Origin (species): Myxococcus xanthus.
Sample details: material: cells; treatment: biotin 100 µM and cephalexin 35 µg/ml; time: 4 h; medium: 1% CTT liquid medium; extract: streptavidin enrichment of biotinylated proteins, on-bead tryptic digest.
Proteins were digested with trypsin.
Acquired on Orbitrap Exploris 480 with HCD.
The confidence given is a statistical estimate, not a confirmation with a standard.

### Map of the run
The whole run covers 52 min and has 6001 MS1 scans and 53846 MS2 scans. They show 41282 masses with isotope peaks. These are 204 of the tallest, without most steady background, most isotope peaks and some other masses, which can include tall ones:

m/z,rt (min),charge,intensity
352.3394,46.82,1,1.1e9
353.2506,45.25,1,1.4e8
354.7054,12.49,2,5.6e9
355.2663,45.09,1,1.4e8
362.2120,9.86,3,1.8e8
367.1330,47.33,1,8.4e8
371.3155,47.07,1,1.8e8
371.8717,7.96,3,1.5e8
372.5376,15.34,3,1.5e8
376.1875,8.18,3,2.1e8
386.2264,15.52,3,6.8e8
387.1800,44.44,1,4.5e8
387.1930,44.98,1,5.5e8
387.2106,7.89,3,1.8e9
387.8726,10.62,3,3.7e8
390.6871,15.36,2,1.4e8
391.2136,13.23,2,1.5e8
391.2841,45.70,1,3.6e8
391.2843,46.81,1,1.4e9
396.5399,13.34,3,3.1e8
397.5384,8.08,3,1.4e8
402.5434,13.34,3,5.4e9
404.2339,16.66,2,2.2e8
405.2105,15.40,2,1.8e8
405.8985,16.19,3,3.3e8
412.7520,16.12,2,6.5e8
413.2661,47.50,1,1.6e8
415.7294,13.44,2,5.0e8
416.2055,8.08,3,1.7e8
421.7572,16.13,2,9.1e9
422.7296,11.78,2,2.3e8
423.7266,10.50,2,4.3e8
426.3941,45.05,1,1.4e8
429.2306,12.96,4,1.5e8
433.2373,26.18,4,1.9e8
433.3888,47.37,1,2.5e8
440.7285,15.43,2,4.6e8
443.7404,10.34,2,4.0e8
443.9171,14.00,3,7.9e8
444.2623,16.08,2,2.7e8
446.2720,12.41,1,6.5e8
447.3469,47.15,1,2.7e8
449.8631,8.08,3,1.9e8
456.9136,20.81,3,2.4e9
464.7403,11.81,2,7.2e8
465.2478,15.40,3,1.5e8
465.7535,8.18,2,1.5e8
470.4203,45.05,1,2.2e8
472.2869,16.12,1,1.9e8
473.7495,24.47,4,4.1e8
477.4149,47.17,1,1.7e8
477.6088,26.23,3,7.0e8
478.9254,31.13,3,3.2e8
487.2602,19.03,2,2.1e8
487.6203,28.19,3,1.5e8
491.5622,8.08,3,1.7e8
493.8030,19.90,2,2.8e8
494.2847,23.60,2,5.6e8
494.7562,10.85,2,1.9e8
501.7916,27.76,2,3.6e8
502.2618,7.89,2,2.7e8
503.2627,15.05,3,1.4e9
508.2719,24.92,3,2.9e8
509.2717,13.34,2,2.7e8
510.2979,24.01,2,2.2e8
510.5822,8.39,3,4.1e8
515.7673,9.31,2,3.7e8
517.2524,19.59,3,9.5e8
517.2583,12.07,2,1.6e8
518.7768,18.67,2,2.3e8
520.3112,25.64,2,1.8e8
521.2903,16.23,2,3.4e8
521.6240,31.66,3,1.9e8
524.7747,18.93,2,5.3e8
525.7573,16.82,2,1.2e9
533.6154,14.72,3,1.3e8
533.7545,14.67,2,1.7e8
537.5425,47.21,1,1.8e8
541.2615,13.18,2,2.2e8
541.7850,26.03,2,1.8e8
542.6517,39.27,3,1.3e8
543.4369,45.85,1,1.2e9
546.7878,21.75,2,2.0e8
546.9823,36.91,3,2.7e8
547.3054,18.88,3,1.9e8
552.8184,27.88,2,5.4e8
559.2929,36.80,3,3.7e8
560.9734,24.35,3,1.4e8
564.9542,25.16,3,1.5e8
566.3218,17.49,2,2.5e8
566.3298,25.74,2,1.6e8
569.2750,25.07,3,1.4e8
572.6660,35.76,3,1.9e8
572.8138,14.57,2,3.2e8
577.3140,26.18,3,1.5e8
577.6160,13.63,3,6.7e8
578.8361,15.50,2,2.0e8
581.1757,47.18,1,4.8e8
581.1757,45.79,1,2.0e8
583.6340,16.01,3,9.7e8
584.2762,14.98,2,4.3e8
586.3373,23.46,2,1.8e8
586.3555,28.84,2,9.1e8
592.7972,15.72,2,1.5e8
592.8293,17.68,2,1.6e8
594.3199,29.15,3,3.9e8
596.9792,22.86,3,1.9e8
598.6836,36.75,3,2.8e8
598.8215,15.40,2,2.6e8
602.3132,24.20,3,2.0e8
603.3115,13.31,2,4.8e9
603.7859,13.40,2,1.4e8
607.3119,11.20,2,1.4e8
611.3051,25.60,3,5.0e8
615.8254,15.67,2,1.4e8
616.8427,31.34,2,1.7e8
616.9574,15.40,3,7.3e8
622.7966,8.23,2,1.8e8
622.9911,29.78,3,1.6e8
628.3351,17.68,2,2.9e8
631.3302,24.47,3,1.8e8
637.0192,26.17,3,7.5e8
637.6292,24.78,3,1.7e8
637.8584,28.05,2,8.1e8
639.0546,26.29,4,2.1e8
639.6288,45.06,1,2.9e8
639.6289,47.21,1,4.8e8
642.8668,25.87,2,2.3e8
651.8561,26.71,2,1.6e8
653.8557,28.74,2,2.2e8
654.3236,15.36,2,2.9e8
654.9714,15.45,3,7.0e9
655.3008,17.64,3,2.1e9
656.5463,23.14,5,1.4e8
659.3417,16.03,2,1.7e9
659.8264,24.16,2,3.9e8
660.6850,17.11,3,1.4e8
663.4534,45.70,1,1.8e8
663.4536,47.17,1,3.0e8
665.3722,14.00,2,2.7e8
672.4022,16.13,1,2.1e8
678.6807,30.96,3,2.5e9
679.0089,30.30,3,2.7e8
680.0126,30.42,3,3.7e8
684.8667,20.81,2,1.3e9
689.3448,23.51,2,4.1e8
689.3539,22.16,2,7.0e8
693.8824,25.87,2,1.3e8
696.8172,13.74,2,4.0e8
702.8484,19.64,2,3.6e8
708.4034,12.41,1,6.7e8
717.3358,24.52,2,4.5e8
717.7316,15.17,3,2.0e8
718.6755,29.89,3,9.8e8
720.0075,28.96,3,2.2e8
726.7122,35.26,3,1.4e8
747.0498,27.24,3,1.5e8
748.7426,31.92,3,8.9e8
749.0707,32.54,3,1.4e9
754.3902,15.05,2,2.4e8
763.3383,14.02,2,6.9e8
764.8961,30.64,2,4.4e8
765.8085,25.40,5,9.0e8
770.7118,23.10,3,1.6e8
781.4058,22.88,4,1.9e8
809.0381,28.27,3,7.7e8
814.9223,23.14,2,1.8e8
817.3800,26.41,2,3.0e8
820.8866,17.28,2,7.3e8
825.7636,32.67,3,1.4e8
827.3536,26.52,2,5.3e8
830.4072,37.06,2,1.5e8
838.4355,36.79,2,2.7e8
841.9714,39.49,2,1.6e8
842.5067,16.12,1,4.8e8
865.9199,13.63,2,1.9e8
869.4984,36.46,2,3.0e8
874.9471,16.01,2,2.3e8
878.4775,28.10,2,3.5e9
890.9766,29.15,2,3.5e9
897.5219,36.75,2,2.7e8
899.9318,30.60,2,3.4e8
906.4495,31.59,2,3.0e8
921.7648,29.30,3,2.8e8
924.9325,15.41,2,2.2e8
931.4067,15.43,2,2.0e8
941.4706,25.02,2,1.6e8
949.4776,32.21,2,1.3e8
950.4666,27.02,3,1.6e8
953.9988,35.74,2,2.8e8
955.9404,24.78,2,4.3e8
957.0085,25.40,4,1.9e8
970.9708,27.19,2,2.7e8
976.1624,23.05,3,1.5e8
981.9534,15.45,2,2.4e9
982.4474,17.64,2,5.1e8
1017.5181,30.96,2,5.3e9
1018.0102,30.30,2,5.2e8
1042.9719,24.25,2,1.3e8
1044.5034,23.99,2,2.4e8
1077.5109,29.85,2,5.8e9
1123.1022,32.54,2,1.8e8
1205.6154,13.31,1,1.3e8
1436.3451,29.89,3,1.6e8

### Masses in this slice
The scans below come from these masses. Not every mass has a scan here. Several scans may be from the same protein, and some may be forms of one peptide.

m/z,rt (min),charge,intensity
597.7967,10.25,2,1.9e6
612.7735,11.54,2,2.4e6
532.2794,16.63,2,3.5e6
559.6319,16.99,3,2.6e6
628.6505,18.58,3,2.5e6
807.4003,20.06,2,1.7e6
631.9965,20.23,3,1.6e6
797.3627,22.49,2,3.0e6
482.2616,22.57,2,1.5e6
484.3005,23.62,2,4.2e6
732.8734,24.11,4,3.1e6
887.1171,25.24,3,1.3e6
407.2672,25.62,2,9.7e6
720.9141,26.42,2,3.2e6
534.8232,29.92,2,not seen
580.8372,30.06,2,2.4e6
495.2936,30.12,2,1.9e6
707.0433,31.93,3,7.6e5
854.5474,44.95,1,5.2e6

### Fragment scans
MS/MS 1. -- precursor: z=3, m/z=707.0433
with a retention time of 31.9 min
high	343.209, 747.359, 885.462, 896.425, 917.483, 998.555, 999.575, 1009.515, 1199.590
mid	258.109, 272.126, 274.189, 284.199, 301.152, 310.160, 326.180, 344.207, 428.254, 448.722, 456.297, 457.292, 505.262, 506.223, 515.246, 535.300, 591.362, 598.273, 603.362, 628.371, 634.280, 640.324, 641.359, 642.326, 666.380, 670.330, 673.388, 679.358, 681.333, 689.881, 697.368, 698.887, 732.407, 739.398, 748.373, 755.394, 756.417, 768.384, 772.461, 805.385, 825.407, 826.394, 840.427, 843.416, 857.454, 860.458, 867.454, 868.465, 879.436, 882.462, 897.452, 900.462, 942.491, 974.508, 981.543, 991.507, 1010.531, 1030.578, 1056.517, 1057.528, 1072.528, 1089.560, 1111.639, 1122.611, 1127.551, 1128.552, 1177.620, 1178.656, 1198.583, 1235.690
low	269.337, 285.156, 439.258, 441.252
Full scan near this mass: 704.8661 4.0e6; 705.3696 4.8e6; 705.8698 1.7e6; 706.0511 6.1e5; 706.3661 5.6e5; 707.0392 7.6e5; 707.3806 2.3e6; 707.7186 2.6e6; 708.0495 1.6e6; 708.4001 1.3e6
Ranked matches: {"VTNITEQGVFIGQEFIPAR": 0.99}
What each peak is: y8 = 917.483, y3 = 343.209, y7 = 860.458, y5 = 603.362, b9 = 942.491, y6 = 732.407, y4 = 456.297, y18²⁺ = 1010.531, b8 = 843.416, b10 = 1089.560, y9 = 1030.578, y8-NH3 = 900.462, y10 = 1177.620, b7-H2O = 768.384, b8-H2O = 825.407, b10-NH3 = 1072.528, y3-NH3 = 326.180, b6-H2O = 640.324, b8-NH3 = 826.394, b4 = 428.254, int. QGV = 285.156

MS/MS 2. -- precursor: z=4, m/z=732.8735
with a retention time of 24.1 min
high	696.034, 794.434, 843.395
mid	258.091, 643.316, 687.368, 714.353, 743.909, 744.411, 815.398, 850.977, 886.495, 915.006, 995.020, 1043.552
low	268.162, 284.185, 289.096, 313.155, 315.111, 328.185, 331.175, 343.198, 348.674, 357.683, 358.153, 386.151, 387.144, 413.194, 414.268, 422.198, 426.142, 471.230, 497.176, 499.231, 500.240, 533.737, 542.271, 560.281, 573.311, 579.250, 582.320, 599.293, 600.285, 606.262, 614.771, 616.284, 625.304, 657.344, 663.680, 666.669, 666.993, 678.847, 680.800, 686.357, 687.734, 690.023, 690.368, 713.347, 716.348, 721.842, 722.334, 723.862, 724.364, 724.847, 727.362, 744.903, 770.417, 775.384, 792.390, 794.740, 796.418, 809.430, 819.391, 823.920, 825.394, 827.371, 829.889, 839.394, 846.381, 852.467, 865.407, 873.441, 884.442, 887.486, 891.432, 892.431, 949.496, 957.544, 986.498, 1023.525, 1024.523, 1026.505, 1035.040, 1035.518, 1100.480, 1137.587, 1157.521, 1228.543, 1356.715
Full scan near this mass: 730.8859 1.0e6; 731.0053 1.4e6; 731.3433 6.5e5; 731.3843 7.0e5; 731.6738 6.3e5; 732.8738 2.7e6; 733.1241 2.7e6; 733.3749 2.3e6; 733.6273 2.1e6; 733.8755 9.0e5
Ranked matches: {"NRAEATAEPC(cam)GAITLPGRNEQLQLYR": 0.99}
What each peak is: b8 = 843.395, y18³⁺ = 696.034, y13²⁺ = 794.434, y18²⁺ = 1043.552, y16²⁺ = 915.006, y11²⁺ = 687.368, b7 = 714.353, y14²⁺ = 850.977, y17²⁺ = 995.020, a8 = 815.398, b6 = 643.316, y12²⁺ 13C = 744.411, int. PC(cam) = 258.091, y15²⁺ = 886.495, y12²⁺ = 743.909, int. PC(cam)GA = 386.151, b12²⁺ = 614.771, b7-H2O²⁺ = 348.674, b6-H2O = 625.304, int. PC(cam)G = 315.111, b5 = 542.271, b12 = 1228.543, a7 = 686.357, b4 = 471.230, b8²⁺ = 422.198, b6-H2O²⁺ = 313.155, y11-NH3²⁺ = 678.847, int. PC(cam)GAI = 499.231, b11²⁺ = 579.250, b10 = 1100.480, y18-NH3²⁺ = 1035.040, int. C(cam)GA = 289.096, b8-H2O = 825.394, b14²⁺ = 721.842, y17-NH3²⁺ = 986.498, b12-NH3²⁺ = 606.262, b11 = 1157.521, b8-H2O²⁺ = 413.194, y17³⁺ = 663.680, int. PC(cam)GAIT = 600.285, b7²⁺ = 357.683, y11-NH3 = 1356.715, y21³⁺ = 796.418, y7 = 949.496, int. GAIT = 343.198

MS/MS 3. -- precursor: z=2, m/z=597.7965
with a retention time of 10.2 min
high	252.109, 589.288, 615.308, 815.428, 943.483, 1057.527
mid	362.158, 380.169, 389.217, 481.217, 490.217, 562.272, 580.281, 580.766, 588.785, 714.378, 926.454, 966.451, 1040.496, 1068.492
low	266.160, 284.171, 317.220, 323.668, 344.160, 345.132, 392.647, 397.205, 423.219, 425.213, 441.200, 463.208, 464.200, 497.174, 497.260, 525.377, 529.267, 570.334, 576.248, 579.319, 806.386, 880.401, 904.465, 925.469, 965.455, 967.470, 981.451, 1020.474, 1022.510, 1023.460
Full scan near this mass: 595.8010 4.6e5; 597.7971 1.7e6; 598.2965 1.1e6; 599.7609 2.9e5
Ranked matches: {"HNQTVPEVDR": 0.99}
What each peak is: y9 = 1057.527, y5 = 615.308, b2 = 252.109, y8 = 943.483, p-NH3²⁺ = 589.288, y7 = 815.428, b5 = 580.281, p-H2O²⁺ = 588.785, y6 = 714.378, b3-H2O = 362.158, y8-NH3 = 926.454, b5-H2O = 562.272, b4 = 481.217, b3 = 380.169, y9-NH3 = 1040.496, y3 = 389.217, b9 = 1020.474, b4-H2O = 463.208, y8-H2O = 925.469, y9²⁺ = 529.267, b7 = 806.386, int. PEVD = 441.200

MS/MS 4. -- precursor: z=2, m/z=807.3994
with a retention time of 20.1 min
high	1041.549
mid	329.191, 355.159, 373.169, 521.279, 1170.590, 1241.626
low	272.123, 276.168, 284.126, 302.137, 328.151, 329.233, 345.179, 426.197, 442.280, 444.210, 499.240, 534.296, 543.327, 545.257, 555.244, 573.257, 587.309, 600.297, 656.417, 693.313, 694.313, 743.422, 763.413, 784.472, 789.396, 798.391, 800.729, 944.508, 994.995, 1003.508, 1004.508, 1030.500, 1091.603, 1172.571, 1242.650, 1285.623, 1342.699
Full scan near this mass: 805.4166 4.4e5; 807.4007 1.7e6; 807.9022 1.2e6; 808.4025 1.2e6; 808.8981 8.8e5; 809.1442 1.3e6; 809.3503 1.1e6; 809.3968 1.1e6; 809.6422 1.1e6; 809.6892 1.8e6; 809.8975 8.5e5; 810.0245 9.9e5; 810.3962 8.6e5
Ranked matches: {"AEATAEPC(cam)GAITLPGR": 0.99}
What each peak is: y10 = 1041.549, y3 = 329.191, y10²⁺ = 521.279, y11 = 1170.590, y12 = 1241.626, b4-H2O = 355.159, b4 = 373.169, b3 = 272.123, y5 = 543.327, b5-H2O = 426.197, b5 = 444.210, b6-H2O = 555.244, b6 = 573.257, y4 = 442.280, y8 = 784.472, y6 = 656.417, y13 = 1342.699, int. EAT = 302.137, a6 = 545.257, y9 = 944.508, int. EAT-H2O = 284.126, b13 = 1285.623, p-H2O²⁺ = 798.391, a4 = 345.179

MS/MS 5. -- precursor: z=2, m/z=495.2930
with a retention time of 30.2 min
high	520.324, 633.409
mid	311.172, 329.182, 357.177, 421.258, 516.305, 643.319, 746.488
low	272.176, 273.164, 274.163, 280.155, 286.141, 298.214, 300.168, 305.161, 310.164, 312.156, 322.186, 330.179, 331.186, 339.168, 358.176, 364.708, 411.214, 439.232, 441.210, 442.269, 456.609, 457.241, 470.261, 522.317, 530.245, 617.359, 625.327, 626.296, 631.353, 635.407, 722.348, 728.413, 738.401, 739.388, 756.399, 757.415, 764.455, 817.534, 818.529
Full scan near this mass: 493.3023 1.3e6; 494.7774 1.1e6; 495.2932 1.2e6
Ranked matches: {"GDALLVVFR": 0.99}
What each peak is: y5 = 633.409, y4 = 520.324, y3 = 421.258, y6 = 746.488, a4 = 329.182, b4 = 357.177, y2 = 322.186, y2-NH3 = 305.161, a5 = 442.269, y7 = 817.534, b4-H2O = 339.168, b5 = 470.261, int. ALL = 298.214

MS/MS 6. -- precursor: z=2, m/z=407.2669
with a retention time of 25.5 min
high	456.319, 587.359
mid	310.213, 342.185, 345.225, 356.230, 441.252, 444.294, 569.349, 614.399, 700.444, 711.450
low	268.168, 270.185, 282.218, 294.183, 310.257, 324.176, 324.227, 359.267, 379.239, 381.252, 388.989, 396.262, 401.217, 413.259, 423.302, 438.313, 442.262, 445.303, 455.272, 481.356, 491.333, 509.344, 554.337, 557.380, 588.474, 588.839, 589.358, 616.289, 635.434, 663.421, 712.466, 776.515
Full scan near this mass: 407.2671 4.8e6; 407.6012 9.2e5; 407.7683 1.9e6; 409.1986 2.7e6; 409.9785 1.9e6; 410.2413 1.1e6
Ranked matches: {"LLMPLVK": 0.90}
What each peak is: y5 = 587.359, y4 = 456.319, y6 = 700.444, int. LMP = 342.185, int. PLV = 310.213, int. MPLV = 441.252, y3 = 359.267, b4 = 455.272, y5²⁺ = 294.183

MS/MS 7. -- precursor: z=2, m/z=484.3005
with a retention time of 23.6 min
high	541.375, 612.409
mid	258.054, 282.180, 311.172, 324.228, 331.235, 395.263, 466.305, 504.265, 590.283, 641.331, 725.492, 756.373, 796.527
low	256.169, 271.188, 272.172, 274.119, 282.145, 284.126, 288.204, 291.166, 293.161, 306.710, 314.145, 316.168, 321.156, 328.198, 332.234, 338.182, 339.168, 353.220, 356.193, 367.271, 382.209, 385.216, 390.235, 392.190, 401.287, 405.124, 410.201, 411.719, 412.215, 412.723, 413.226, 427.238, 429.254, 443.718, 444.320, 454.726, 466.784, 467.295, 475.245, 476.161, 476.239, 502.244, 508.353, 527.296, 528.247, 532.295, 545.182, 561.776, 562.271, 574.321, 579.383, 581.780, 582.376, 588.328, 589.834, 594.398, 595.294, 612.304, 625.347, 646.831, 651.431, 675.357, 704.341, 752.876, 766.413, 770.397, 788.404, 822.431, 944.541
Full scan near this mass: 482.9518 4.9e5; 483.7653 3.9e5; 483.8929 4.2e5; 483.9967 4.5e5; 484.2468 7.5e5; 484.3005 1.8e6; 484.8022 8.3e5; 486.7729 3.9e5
Ranked matches: {"GNALAPLLAK": 0.99}
What each peak is: y6 = 612.409, y5 = 541.375, y7 = 725.492, y8 = 796.527, int. LAPL = 395.263, y3 = 331.235, int. PLL = 324.228, int. LAP = 282.180, b4-NH3 = 339.168, b4-H2O = 338.182, y4 = 444.320, b4 = 356.193, b5-NH3 = 410.201, int. ALAP = 353.220, y6²⁺ = 306.710, b5 = 427.238, y5²⁺ = 271.188, a4 = 328.198

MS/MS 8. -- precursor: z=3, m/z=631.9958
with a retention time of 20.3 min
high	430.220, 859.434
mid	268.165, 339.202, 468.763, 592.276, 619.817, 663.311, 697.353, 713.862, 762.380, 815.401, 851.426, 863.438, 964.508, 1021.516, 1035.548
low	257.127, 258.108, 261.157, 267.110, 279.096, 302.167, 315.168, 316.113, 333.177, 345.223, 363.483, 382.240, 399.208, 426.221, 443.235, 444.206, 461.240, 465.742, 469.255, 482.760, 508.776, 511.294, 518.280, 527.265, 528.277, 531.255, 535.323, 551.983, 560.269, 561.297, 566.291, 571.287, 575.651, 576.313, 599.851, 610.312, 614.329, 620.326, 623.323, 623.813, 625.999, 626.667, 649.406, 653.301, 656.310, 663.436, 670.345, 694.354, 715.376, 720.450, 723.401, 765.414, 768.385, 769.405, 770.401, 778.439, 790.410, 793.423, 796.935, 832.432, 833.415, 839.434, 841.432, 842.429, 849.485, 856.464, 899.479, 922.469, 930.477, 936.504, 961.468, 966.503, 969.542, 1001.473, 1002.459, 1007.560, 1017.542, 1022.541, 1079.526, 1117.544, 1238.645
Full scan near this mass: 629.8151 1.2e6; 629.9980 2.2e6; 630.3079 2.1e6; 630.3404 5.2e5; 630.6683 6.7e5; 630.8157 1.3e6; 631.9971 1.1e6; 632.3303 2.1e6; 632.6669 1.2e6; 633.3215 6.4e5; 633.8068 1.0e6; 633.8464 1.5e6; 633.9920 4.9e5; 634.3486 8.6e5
Ranked matches: {"DAEGKPVPGLAPVAMQEGK": 0.99}
What each peak is: y8 = 859.434, y8²⁺ = 430.220, b9 = 851.426, y6 = 663.311, b11 = 1035.548, y7 = 762.380, b10 = 964.508, b7 = 697.353, int. PGL = 268.165, y5 = 592.276, int. PGLA = 339.202, y9 = 930.477, b10²⁺ = 482.760, y9²⁺ = 465.742, int. PVAMQE = 656.310, p-H2O³⁺ = 625.999, b9²⁺ = 426.221, y4 = 461.240, y4-NH3 = 444.206, int. QE = 258.108, int. PVPGLA = 535.323, int. PVAM = 399.208, y3-H2O = 315.168, y3 = 333.177, b9-H2O = 833.415, int. PVAMQ = 527.265, a11 = 1007.560, b3 = 316.113, b11-H2O = 1017.542, b11²⁺ = 518.280, y8-H2O 13C = 842.429, y8-H2O = 841.432

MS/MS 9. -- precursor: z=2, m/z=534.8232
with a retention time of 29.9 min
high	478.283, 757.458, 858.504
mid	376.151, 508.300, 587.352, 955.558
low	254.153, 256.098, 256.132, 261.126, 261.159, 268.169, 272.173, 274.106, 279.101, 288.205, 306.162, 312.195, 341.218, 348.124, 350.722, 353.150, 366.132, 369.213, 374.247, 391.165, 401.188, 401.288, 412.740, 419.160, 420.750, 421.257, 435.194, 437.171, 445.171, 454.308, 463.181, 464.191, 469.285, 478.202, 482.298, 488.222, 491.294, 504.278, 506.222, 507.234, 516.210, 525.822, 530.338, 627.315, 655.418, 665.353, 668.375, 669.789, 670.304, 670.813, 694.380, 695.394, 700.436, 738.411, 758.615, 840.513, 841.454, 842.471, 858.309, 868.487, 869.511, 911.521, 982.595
Ranked matches: {"LPTGLGELLR": 0.99}
What each peak is: y9²⁺ = 478.283, y8 = 858.504, y7 = 757.458, y5 = 587.352, y9 = 955.558, y6 = 700.436, b4 = 369.213, y8-H2O²⁺ = 420.750, p-H2O²⁺ = 525.822, a4 = 341.218, y3 = 401.288, int. PTG = 256.132, b3 = 312.195, y2 = 288.205, b5 = 482.298, y6²⁺ = 350.722

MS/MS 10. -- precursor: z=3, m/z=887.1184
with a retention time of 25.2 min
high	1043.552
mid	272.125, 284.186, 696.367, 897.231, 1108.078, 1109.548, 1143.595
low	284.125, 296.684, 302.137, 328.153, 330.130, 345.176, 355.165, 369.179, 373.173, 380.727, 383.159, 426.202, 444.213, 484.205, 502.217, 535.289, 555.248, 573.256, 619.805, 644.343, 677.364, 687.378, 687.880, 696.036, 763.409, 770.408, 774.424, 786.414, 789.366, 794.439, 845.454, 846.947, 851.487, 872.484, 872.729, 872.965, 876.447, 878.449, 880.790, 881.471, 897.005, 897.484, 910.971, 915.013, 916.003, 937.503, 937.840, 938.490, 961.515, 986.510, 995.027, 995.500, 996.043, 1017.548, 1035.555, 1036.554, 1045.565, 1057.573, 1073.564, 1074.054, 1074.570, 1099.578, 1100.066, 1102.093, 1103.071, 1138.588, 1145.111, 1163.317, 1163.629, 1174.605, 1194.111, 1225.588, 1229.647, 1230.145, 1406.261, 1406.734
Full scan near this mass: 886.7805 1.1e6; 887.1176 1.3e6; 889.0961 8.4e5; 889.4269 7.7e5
Ranked matches: {"AEATAEPC(cam)GAITLPGRNEQLQLYR via the M+1 peak": 0.90}
What each peak is: y18²⁺ = 1043.552, y19²⁺ = 1108.078, y20²⁺ = 1143.595, b3 = 272.125, y22²⁺ 13C = 1230.145, b4 = 373.173, b4-H2O = 355.165, y8-H2O = 1045.565, y13²⁺ = 794.439, y21²⁺ = 1194.111, b5-H2O = 426.202, y11²⁺ 13C = 687.880, y11²⁺ = 687.378, y16²⁺ = 915.013, b6 = 573.256, b6-H2O = 555.248, b5 = 444.213, y22²⁺ = 1229.647, int. EAT = 302.137, p-H2O³⁺ = 880.790, y17-NH3²⁺ = 986.510, y17²⁺ = 995.027, int. EAT-H2O = 284.125

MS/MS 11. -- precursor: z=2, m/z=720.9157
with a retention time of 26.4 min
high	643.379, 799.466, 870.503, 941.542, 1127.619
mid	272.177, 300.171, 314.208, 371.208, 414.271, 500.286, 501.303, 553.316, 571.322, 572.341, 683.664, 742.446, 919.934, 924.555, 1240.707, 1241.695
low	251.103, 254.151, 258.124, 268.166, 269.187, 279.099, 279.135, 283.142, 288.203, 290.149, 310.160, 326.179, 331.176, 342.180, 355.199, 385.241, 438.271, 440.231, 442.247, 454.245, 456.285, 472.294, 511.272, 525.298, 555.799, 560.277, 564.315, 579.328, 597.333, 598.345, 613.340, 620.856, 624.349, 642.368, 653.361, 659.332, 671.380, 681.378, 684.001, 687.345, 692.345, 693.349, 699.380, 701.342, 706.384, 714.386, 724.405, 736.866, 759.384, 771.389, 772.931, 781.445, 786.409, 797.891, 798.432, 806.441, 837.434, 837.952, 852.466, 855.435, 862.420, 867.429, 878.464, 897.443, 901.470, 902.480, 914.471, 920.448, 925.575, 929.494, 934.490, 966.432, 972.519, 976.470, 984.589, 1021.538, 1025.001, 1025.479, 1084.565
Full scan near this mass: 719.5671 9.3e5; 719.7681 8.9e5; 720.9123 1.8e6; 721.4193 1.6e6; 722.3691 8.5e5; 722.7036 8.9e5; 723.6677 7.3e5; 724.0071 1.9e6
Ranked matches: {"TVLWAAGVAASPVAK": 0.99}
What each peak is: y10 = 870.503, y11 = 941.542, y9 = 799.466, y7 = 643.379, y12 = 1127.619, y4 = 414.271, b3 = 314.208, int. LW = 300.171, y5 = 501.303, y6 = 572.341, b4 = 500.286, y8 = 742.446, y13 = 1240.707, int. LW-CO = 272.177, int. LWA = 371.208, b5 = 571.322, b5-H2O = 553.316, int. WA = 258.124, b6-H2O = 624.349, int. PVA = 268.166, a4 = 472.294, b7 = 699.380, y12-NH3²⁺ = 555.799, y13²⁺ = 620.856, int. LWAA = 442.247, y12²⁺ = 564.315, int. ASPV = 355.199, b7-H2O = 681.378

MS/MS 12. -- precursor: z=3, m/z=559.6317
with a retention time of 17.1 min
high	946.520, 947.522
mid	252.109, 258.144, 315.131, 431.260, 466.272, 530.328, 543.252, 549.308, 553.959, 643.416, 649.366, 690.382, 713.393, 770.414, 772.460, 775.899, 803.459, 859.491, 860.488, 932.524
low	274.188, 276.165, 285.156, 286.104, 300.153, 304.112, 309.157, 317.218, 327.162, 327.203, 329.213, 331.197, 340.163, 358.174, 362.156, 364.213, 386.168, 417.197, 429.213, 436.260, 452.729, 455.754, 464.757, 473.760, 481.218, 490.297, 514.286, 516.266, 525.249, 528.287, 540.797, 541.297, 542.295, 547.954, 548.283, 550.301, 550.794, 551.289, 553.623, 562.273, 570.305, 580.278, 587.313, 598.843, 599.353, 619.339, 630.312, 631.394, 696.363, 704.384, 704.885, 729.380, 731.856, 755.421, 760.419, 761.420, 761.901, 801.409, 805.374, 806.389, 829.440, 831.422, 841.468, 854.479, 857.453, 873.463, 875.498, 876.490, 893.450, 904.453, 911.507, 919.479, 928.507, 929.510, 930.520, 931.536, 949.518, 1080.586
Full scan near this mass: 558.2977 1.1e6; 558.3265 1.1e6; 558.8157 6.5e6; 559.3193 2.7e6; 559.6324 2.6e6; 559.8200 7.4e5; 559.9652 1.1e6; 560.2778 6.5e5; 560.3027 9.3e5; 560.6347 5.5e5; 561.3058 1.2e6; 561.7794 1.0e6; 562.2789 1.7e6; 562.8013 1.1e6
Compared with scan 3, this peptide measures about 482.29 Da heavier. The peaks in common include that scan's b2, b4, b5 and b7. Moved by the same mass, divided by the ion's charge: scan 3's y9²⁺ to 770.414 (y13²⁺ here).
Ranked matches: {"HNQTVPEVDRLNVR": 0.99}
What each peak is: y13²⁺ = 770.414, y12²⁺ = 713.393, p-NH3³⁺ = 553.959, b2 = 252.109, y11²⁺ = 649.366, y9²⁺ = 549.308, y2 = 274.188, y5²⁺ = 329.213, y7²⁺ = 436.260, y12-NH3²⁺ = 704.885, y13-NH3²⁺ = 761.901, y10²⁺ = 598.843, p-H2O³⁺ = 553.623, y9-NH3²⁺ = 540.797, int. LNV = 327.203, y9-NH3 = 1080.586, b5 = 580.278, y13-H2O²⁺ = 761.420, b3-H2O = 362.156, y12-H2O²⁺ = 704.384, y6-NH3 = 755.421, b7 = 806.389, b5-H2O = 562.273, b4 = 481.218, y7-NH3 = 854.479
Further peaks fit a co-eluting peptide: AVSSELVNVAK, charge 2, m/z 558.82; its peaks: b3 = 258.144, y3 = 317.218, y4 = 431.260, y5 = 530.328, y6 = 643.416, y7 = 772.460, y8 = 859.491, y9 = 946.520

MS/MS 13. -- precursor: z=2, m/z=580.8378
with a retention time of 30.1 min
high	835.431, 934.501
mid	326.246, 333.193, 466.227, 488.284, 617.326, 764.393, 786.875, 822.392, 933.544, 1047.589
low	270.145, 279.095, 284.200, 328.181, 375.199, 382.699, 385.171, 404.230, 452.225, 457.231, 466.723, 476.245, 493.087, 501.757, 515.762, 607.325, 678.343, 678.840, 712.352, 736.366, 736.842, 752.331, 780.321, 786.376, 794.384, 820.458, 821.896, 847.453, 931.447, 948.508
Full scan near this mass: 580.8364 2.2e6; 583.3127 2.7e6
Ranked matches: {"ILVAFELAER": 0.99}
What each peak is: y8 = 934.501, y7 = 835.431, y6 = 764.393, y5 = 617.326, y4 = 488.284, b3 = 326.246, y9 = 1047.589, y3 = 375.199, y6²⁺ = 382.699

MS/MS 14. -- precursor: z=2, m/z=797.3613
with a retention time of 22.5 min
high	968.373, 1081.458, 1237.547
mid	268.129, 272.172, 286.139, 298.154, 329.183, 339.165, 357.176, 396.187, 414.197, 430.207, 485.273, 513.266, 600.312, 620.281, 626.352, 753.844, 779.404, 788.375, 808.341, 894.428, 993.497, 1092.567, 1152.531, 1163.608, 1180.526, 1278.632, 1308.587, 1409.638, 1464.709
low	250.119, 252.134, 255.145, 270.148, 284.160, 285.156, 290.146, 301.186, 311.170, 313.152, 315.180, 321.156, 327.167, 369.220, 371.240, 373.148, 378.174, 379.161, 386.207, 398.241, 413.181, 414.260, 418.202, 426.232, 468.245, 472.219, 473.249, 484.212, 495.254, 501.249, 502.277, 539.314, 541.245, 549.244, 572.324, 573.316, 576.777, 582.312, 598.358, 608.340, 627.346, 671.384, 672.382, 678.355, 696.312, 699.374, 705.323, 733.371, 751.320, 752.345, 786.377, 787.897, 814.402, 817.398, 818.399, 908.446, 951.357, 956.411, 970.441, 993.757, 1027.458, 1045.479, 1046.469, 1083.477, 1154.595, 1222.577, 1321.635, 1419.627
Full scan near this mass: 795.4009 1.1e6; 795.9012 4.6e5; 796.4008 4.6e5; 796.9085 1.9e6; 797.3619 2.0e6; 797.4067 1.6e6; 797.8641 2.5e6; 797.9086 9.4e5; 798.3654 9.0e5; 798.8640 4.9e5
Ranked matches: {"SPTAGVLC(cam)GMAMQDR": 0.99}
What each peak is: y9 = 1081.458, y8 = 968.373, y11 = 1237.547, y7 = 808.341, y12 = 1308.587, b6 = 513.266, y13 = 1409.638, y10 = 1180.526, a6 = 485.273, b5 = 414.197, b4-H2O = 339.165, b3 = 286.139, b3-H2O = 268.129, y5 = 620.281, a4 = 329.183, b4 = 357.176, b7 = 626.352, y14²⁺ = 753.844, b5-H2O = 396.187, b6-H2O = 495.254, y4 = 549.244, y6 = 751.320, int. PTAGV = 426.232, y13-H2O²⁺ = 696.312, y2 = 290.146, b7-H2O = 608.340, y3 = 418.202, a7 = 598.358, int. PTAG = 327.167, b8 = 786.377, b11 = 1045.479, int. PTAGVL = 539.314, b11-H2O = 1027.458, y13²⁺ = 705.323
Further peaks fit a co-eluting peptide: KWDAVVDTSGYVPR, charge 2, m/z 796.91; its peaks: y2 = 272.172, b2 = 315.180, y3 = 371.240, b3 = 430.207, b4 = 501.249, b5 = 600.312, y6 = 678.355, y7 = 779.404, y8 = 894.428, y9 = 993.497, y10 = 1092.567, y11 = 1163.608, b11 = 1222.577, y12 = 1278.632, b12 = 1321.635, y13 = 1464.709

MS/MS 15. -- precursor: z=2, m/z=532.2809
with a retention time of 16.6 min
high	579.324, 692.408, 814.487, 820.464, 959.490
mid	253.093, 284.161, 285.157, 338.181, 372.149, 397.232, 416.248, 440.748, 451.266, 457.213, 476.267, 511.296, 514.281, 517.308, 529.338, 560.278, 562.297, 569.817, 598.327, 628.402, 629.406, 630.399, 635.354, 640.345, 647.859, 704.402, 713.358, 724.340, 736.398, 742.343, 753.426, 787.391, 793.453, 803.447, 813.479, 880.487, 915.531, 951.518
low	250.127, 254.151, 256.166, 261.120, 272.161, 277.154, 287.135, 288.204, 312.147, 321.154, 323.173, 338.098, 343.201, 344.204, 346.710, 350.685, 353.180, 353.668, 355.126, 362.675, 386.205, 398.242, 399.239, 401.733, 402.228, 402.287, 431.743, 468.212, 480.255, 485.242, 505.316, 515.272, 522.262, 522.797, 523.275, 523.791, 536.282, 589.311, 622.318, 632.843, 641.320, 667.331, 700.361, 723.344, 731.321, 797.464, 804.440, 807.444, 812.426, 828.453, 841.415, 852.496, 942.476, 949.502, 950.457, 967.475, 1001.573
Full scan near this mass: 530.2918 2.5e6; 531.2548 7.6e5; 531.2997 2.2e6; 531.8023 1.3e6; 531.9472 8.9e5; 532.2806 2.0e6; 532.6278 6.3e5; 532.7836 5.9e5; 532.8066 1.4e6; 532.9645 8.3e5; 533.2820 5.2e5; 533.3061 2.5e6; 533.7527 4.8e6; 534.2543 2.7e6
Ranked matches: {"NEQLQLYR": 0.99}
What each peak is: y6 = 820.464, y5 = 692.408, y4 = 579.324, y3 = 451.266, b3 = 372.149, y2 = 338.181, y6-NH3 = 803.447, y4-NH3 = 562.297, p-H2O²⁺ = 523.275, y6-NH3²⁺ = 402.228, y2-NH3 = 321.154, b3-NH3 = 355.126, y7 = 949.502, b4-NH3 = 468.212, y5²⁺ = 346.710
Further peaks fit a co-eluting peptide: LASYLDKVR, charge 2, m/z 532.81; its peaks: b3 = 272.161, y4 = 517.308, y6 = 793.453, y7 = 880.487, y8 = 951.518

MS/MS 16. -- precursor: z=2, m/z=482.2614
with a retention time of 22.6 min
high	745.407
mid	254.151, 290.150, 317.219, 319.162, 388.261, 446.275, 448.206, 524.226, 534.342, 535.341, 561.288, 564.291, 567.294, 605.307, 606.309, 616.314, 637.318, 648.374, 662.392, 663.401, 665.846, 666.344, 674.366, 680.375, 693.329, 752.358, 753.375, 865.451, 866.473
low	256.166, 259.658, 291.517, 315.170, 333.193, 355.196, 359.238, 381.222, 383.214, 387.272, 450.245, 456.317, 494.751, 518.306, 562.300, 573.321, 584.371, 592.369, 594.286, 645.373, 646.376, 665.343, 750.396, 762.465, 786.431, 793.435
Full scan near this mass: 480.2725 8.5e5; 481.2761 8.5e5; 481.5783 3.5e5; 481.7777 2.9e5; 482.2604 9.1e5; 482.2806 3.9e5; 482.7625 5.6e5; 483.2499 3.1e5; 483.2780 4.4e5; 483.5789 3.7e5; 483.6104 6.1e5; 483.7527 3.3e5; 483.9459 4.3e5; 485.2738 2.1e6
Ranked matches: {"AFALLEDGK": 0.99}
What each peak is: y7 = 745.407, y5 = 561.288, y6 = 674.366, y3 = 319.162, y4 = 448.206, b3 = 290.150

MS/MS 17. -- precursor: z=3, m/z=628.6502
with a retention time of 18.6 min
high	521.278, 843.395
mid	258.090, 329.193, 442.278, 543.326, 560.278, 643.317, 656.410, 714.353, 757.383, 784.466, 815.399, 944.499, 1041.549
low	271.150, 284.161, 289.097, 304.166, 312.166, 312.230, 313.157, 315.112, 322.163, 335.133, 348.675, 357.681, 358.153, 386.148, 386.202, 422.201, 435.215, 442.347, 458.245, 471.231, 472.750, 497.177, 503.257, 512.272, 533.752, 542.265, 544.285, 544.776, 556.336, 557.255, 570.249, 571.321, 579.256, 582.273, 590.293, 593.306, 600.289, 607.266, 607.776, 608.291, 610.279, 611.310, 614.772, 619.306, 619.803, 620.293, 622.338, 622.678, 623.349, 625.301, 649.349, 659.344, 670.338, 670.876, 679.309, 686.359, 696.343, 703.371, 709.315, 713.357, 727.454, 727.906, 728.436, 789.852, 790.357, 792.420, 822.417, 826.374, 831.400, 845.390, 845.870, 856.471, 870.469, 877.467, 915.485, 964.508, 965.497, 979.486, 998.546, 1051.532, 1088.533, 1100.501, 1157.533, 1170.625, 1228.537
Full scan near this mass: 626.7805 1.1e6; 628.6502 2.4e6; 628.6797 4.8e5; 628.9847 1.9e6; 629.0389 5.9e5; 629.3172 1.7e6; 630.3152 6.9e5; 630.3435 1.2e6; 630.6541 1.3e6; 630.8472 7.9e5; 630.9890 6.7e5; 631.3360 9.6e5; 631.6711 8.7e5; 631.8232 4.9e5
Against scan 4, the neutral mass is about 270.14 Da heavier. Recurring here: that scan's y3, y4, y5, y6, y8, y9, y10 and y10²⁺. Moved by the same mass: scan 4's b3 to 542.265 (b5 here), b4 to 643.317 (b6 here), b5 to 714.353 (b7 here), b6 to 843.395 (b8 here).
Ranked matches: {"NRAEATAEPC(cam)GAITLPGR": 0.99}
What each peak is: b8 = 843.395, y10²⁺ = 521.278, y5 = 543.326, y8 = 784.466, y10 = 1041.549, b7 = 714.353, y6 = 656.410, y3 = 329.193, y9 = 944.499, a8 = 815.399, y4 = 442.278, int. PC(cam) = 258.090, b6 = 643.317, int. PC(cam)GA = 386.148, y7 = 727.454, int. PC(cam)G = 315.112, b12 = 1228.537, b6-H2O = 625.301, b4 = 471.231, b5 = 542.265, y3-NH3 = 312.166, b11²⁺ = 579.256, b12²⁺ = 614.772, a7 = 686.359, b8²⁺ = 422.201, b6-H2O²⁺ = 313.157, b7-H2O²⁺ = 348.675, b11-H2O²⁺ = 570.249, b7-H2O = 696.343, b7²⁺ = 357.681, b8-NH3 = 826.374, y9²⁺ = 472.750, int. C(cam)GA = 289.097, y10-H2O²⁺ = 512.272, b6²⁺ = 322.163, b2 = 271.150

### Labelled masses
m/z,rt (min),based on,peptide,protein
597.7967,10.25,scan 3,HNQTVPEVDR,pkn2
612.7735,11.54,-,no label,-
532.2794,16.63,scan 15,NEQLQLYR,pkn2
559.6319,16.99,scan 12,HNQTVPEVDRLNVR,pkn2
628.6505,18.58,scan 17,NRAEATAEPC(cam)GAITLPGR,pkn2
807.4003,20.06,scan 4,AEATAEPC(cam)GAITLPGR,pkn2
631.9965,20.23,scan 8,DAEGKPVPGLAPVAMQEGK,NADH:ubiquinone reductase (non-electrogenic) (Q1DCC4)
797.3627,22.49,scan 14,SPTAGVLC(cam)GMAMQDR,pkn2
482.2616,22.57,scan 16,AFALLEDGK,pkn2
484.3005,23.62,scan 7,GNALAPLLAK,pkn2
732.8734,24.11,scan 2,NRAEATAEPC(cam)GAITLPGRNEQLQLYR,pkn2
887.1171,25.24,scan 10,AEATAEPC(cam)GAITLPGRNEQLQLYR via the M+1 peak,pkn2
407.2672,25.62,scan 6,LLMPLVK,pkn2
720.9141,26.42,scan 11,TVLWAAGVAASPVAK,NADH:ubiquinone reductase (non-electrogenic) (Q1DCC4)
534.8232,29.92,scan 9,LPTGLGELLR,pkn2
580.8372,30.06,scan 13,ILVAFELAER,NADH:ubiquinone reductase (non-electrogenic) (Q1DCC4)
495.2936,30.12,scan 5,GDALLVVFR,pkn2
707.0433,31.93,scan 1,VTNITEQGVFIGQEFIPAR,NADH:ubiquinone reductase (non-electrogenic) (Q1DCC4)
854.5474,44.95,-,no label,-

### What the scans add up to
- Scans 1, 8, 11 and 13: 4 peptides of NADH:ubiquinone reductase (non-electrogenic) (MXAN_1442, Q1DCC4). These scans cover residues 142-151, 240-273 and 310-328 of its 461 residues.
- Scans 2, 3, 4, 5, 6, 7, 9, 10, 12, 14, 15, 16 and 17: 13 peptides of Serine/threonine-protein kinase pkn2 (pkn2, P54736). These scans cover residues 427-433, 444-467, 471-484, 530-555, 576-585, 591-600 and 633-641 of its 830 residues.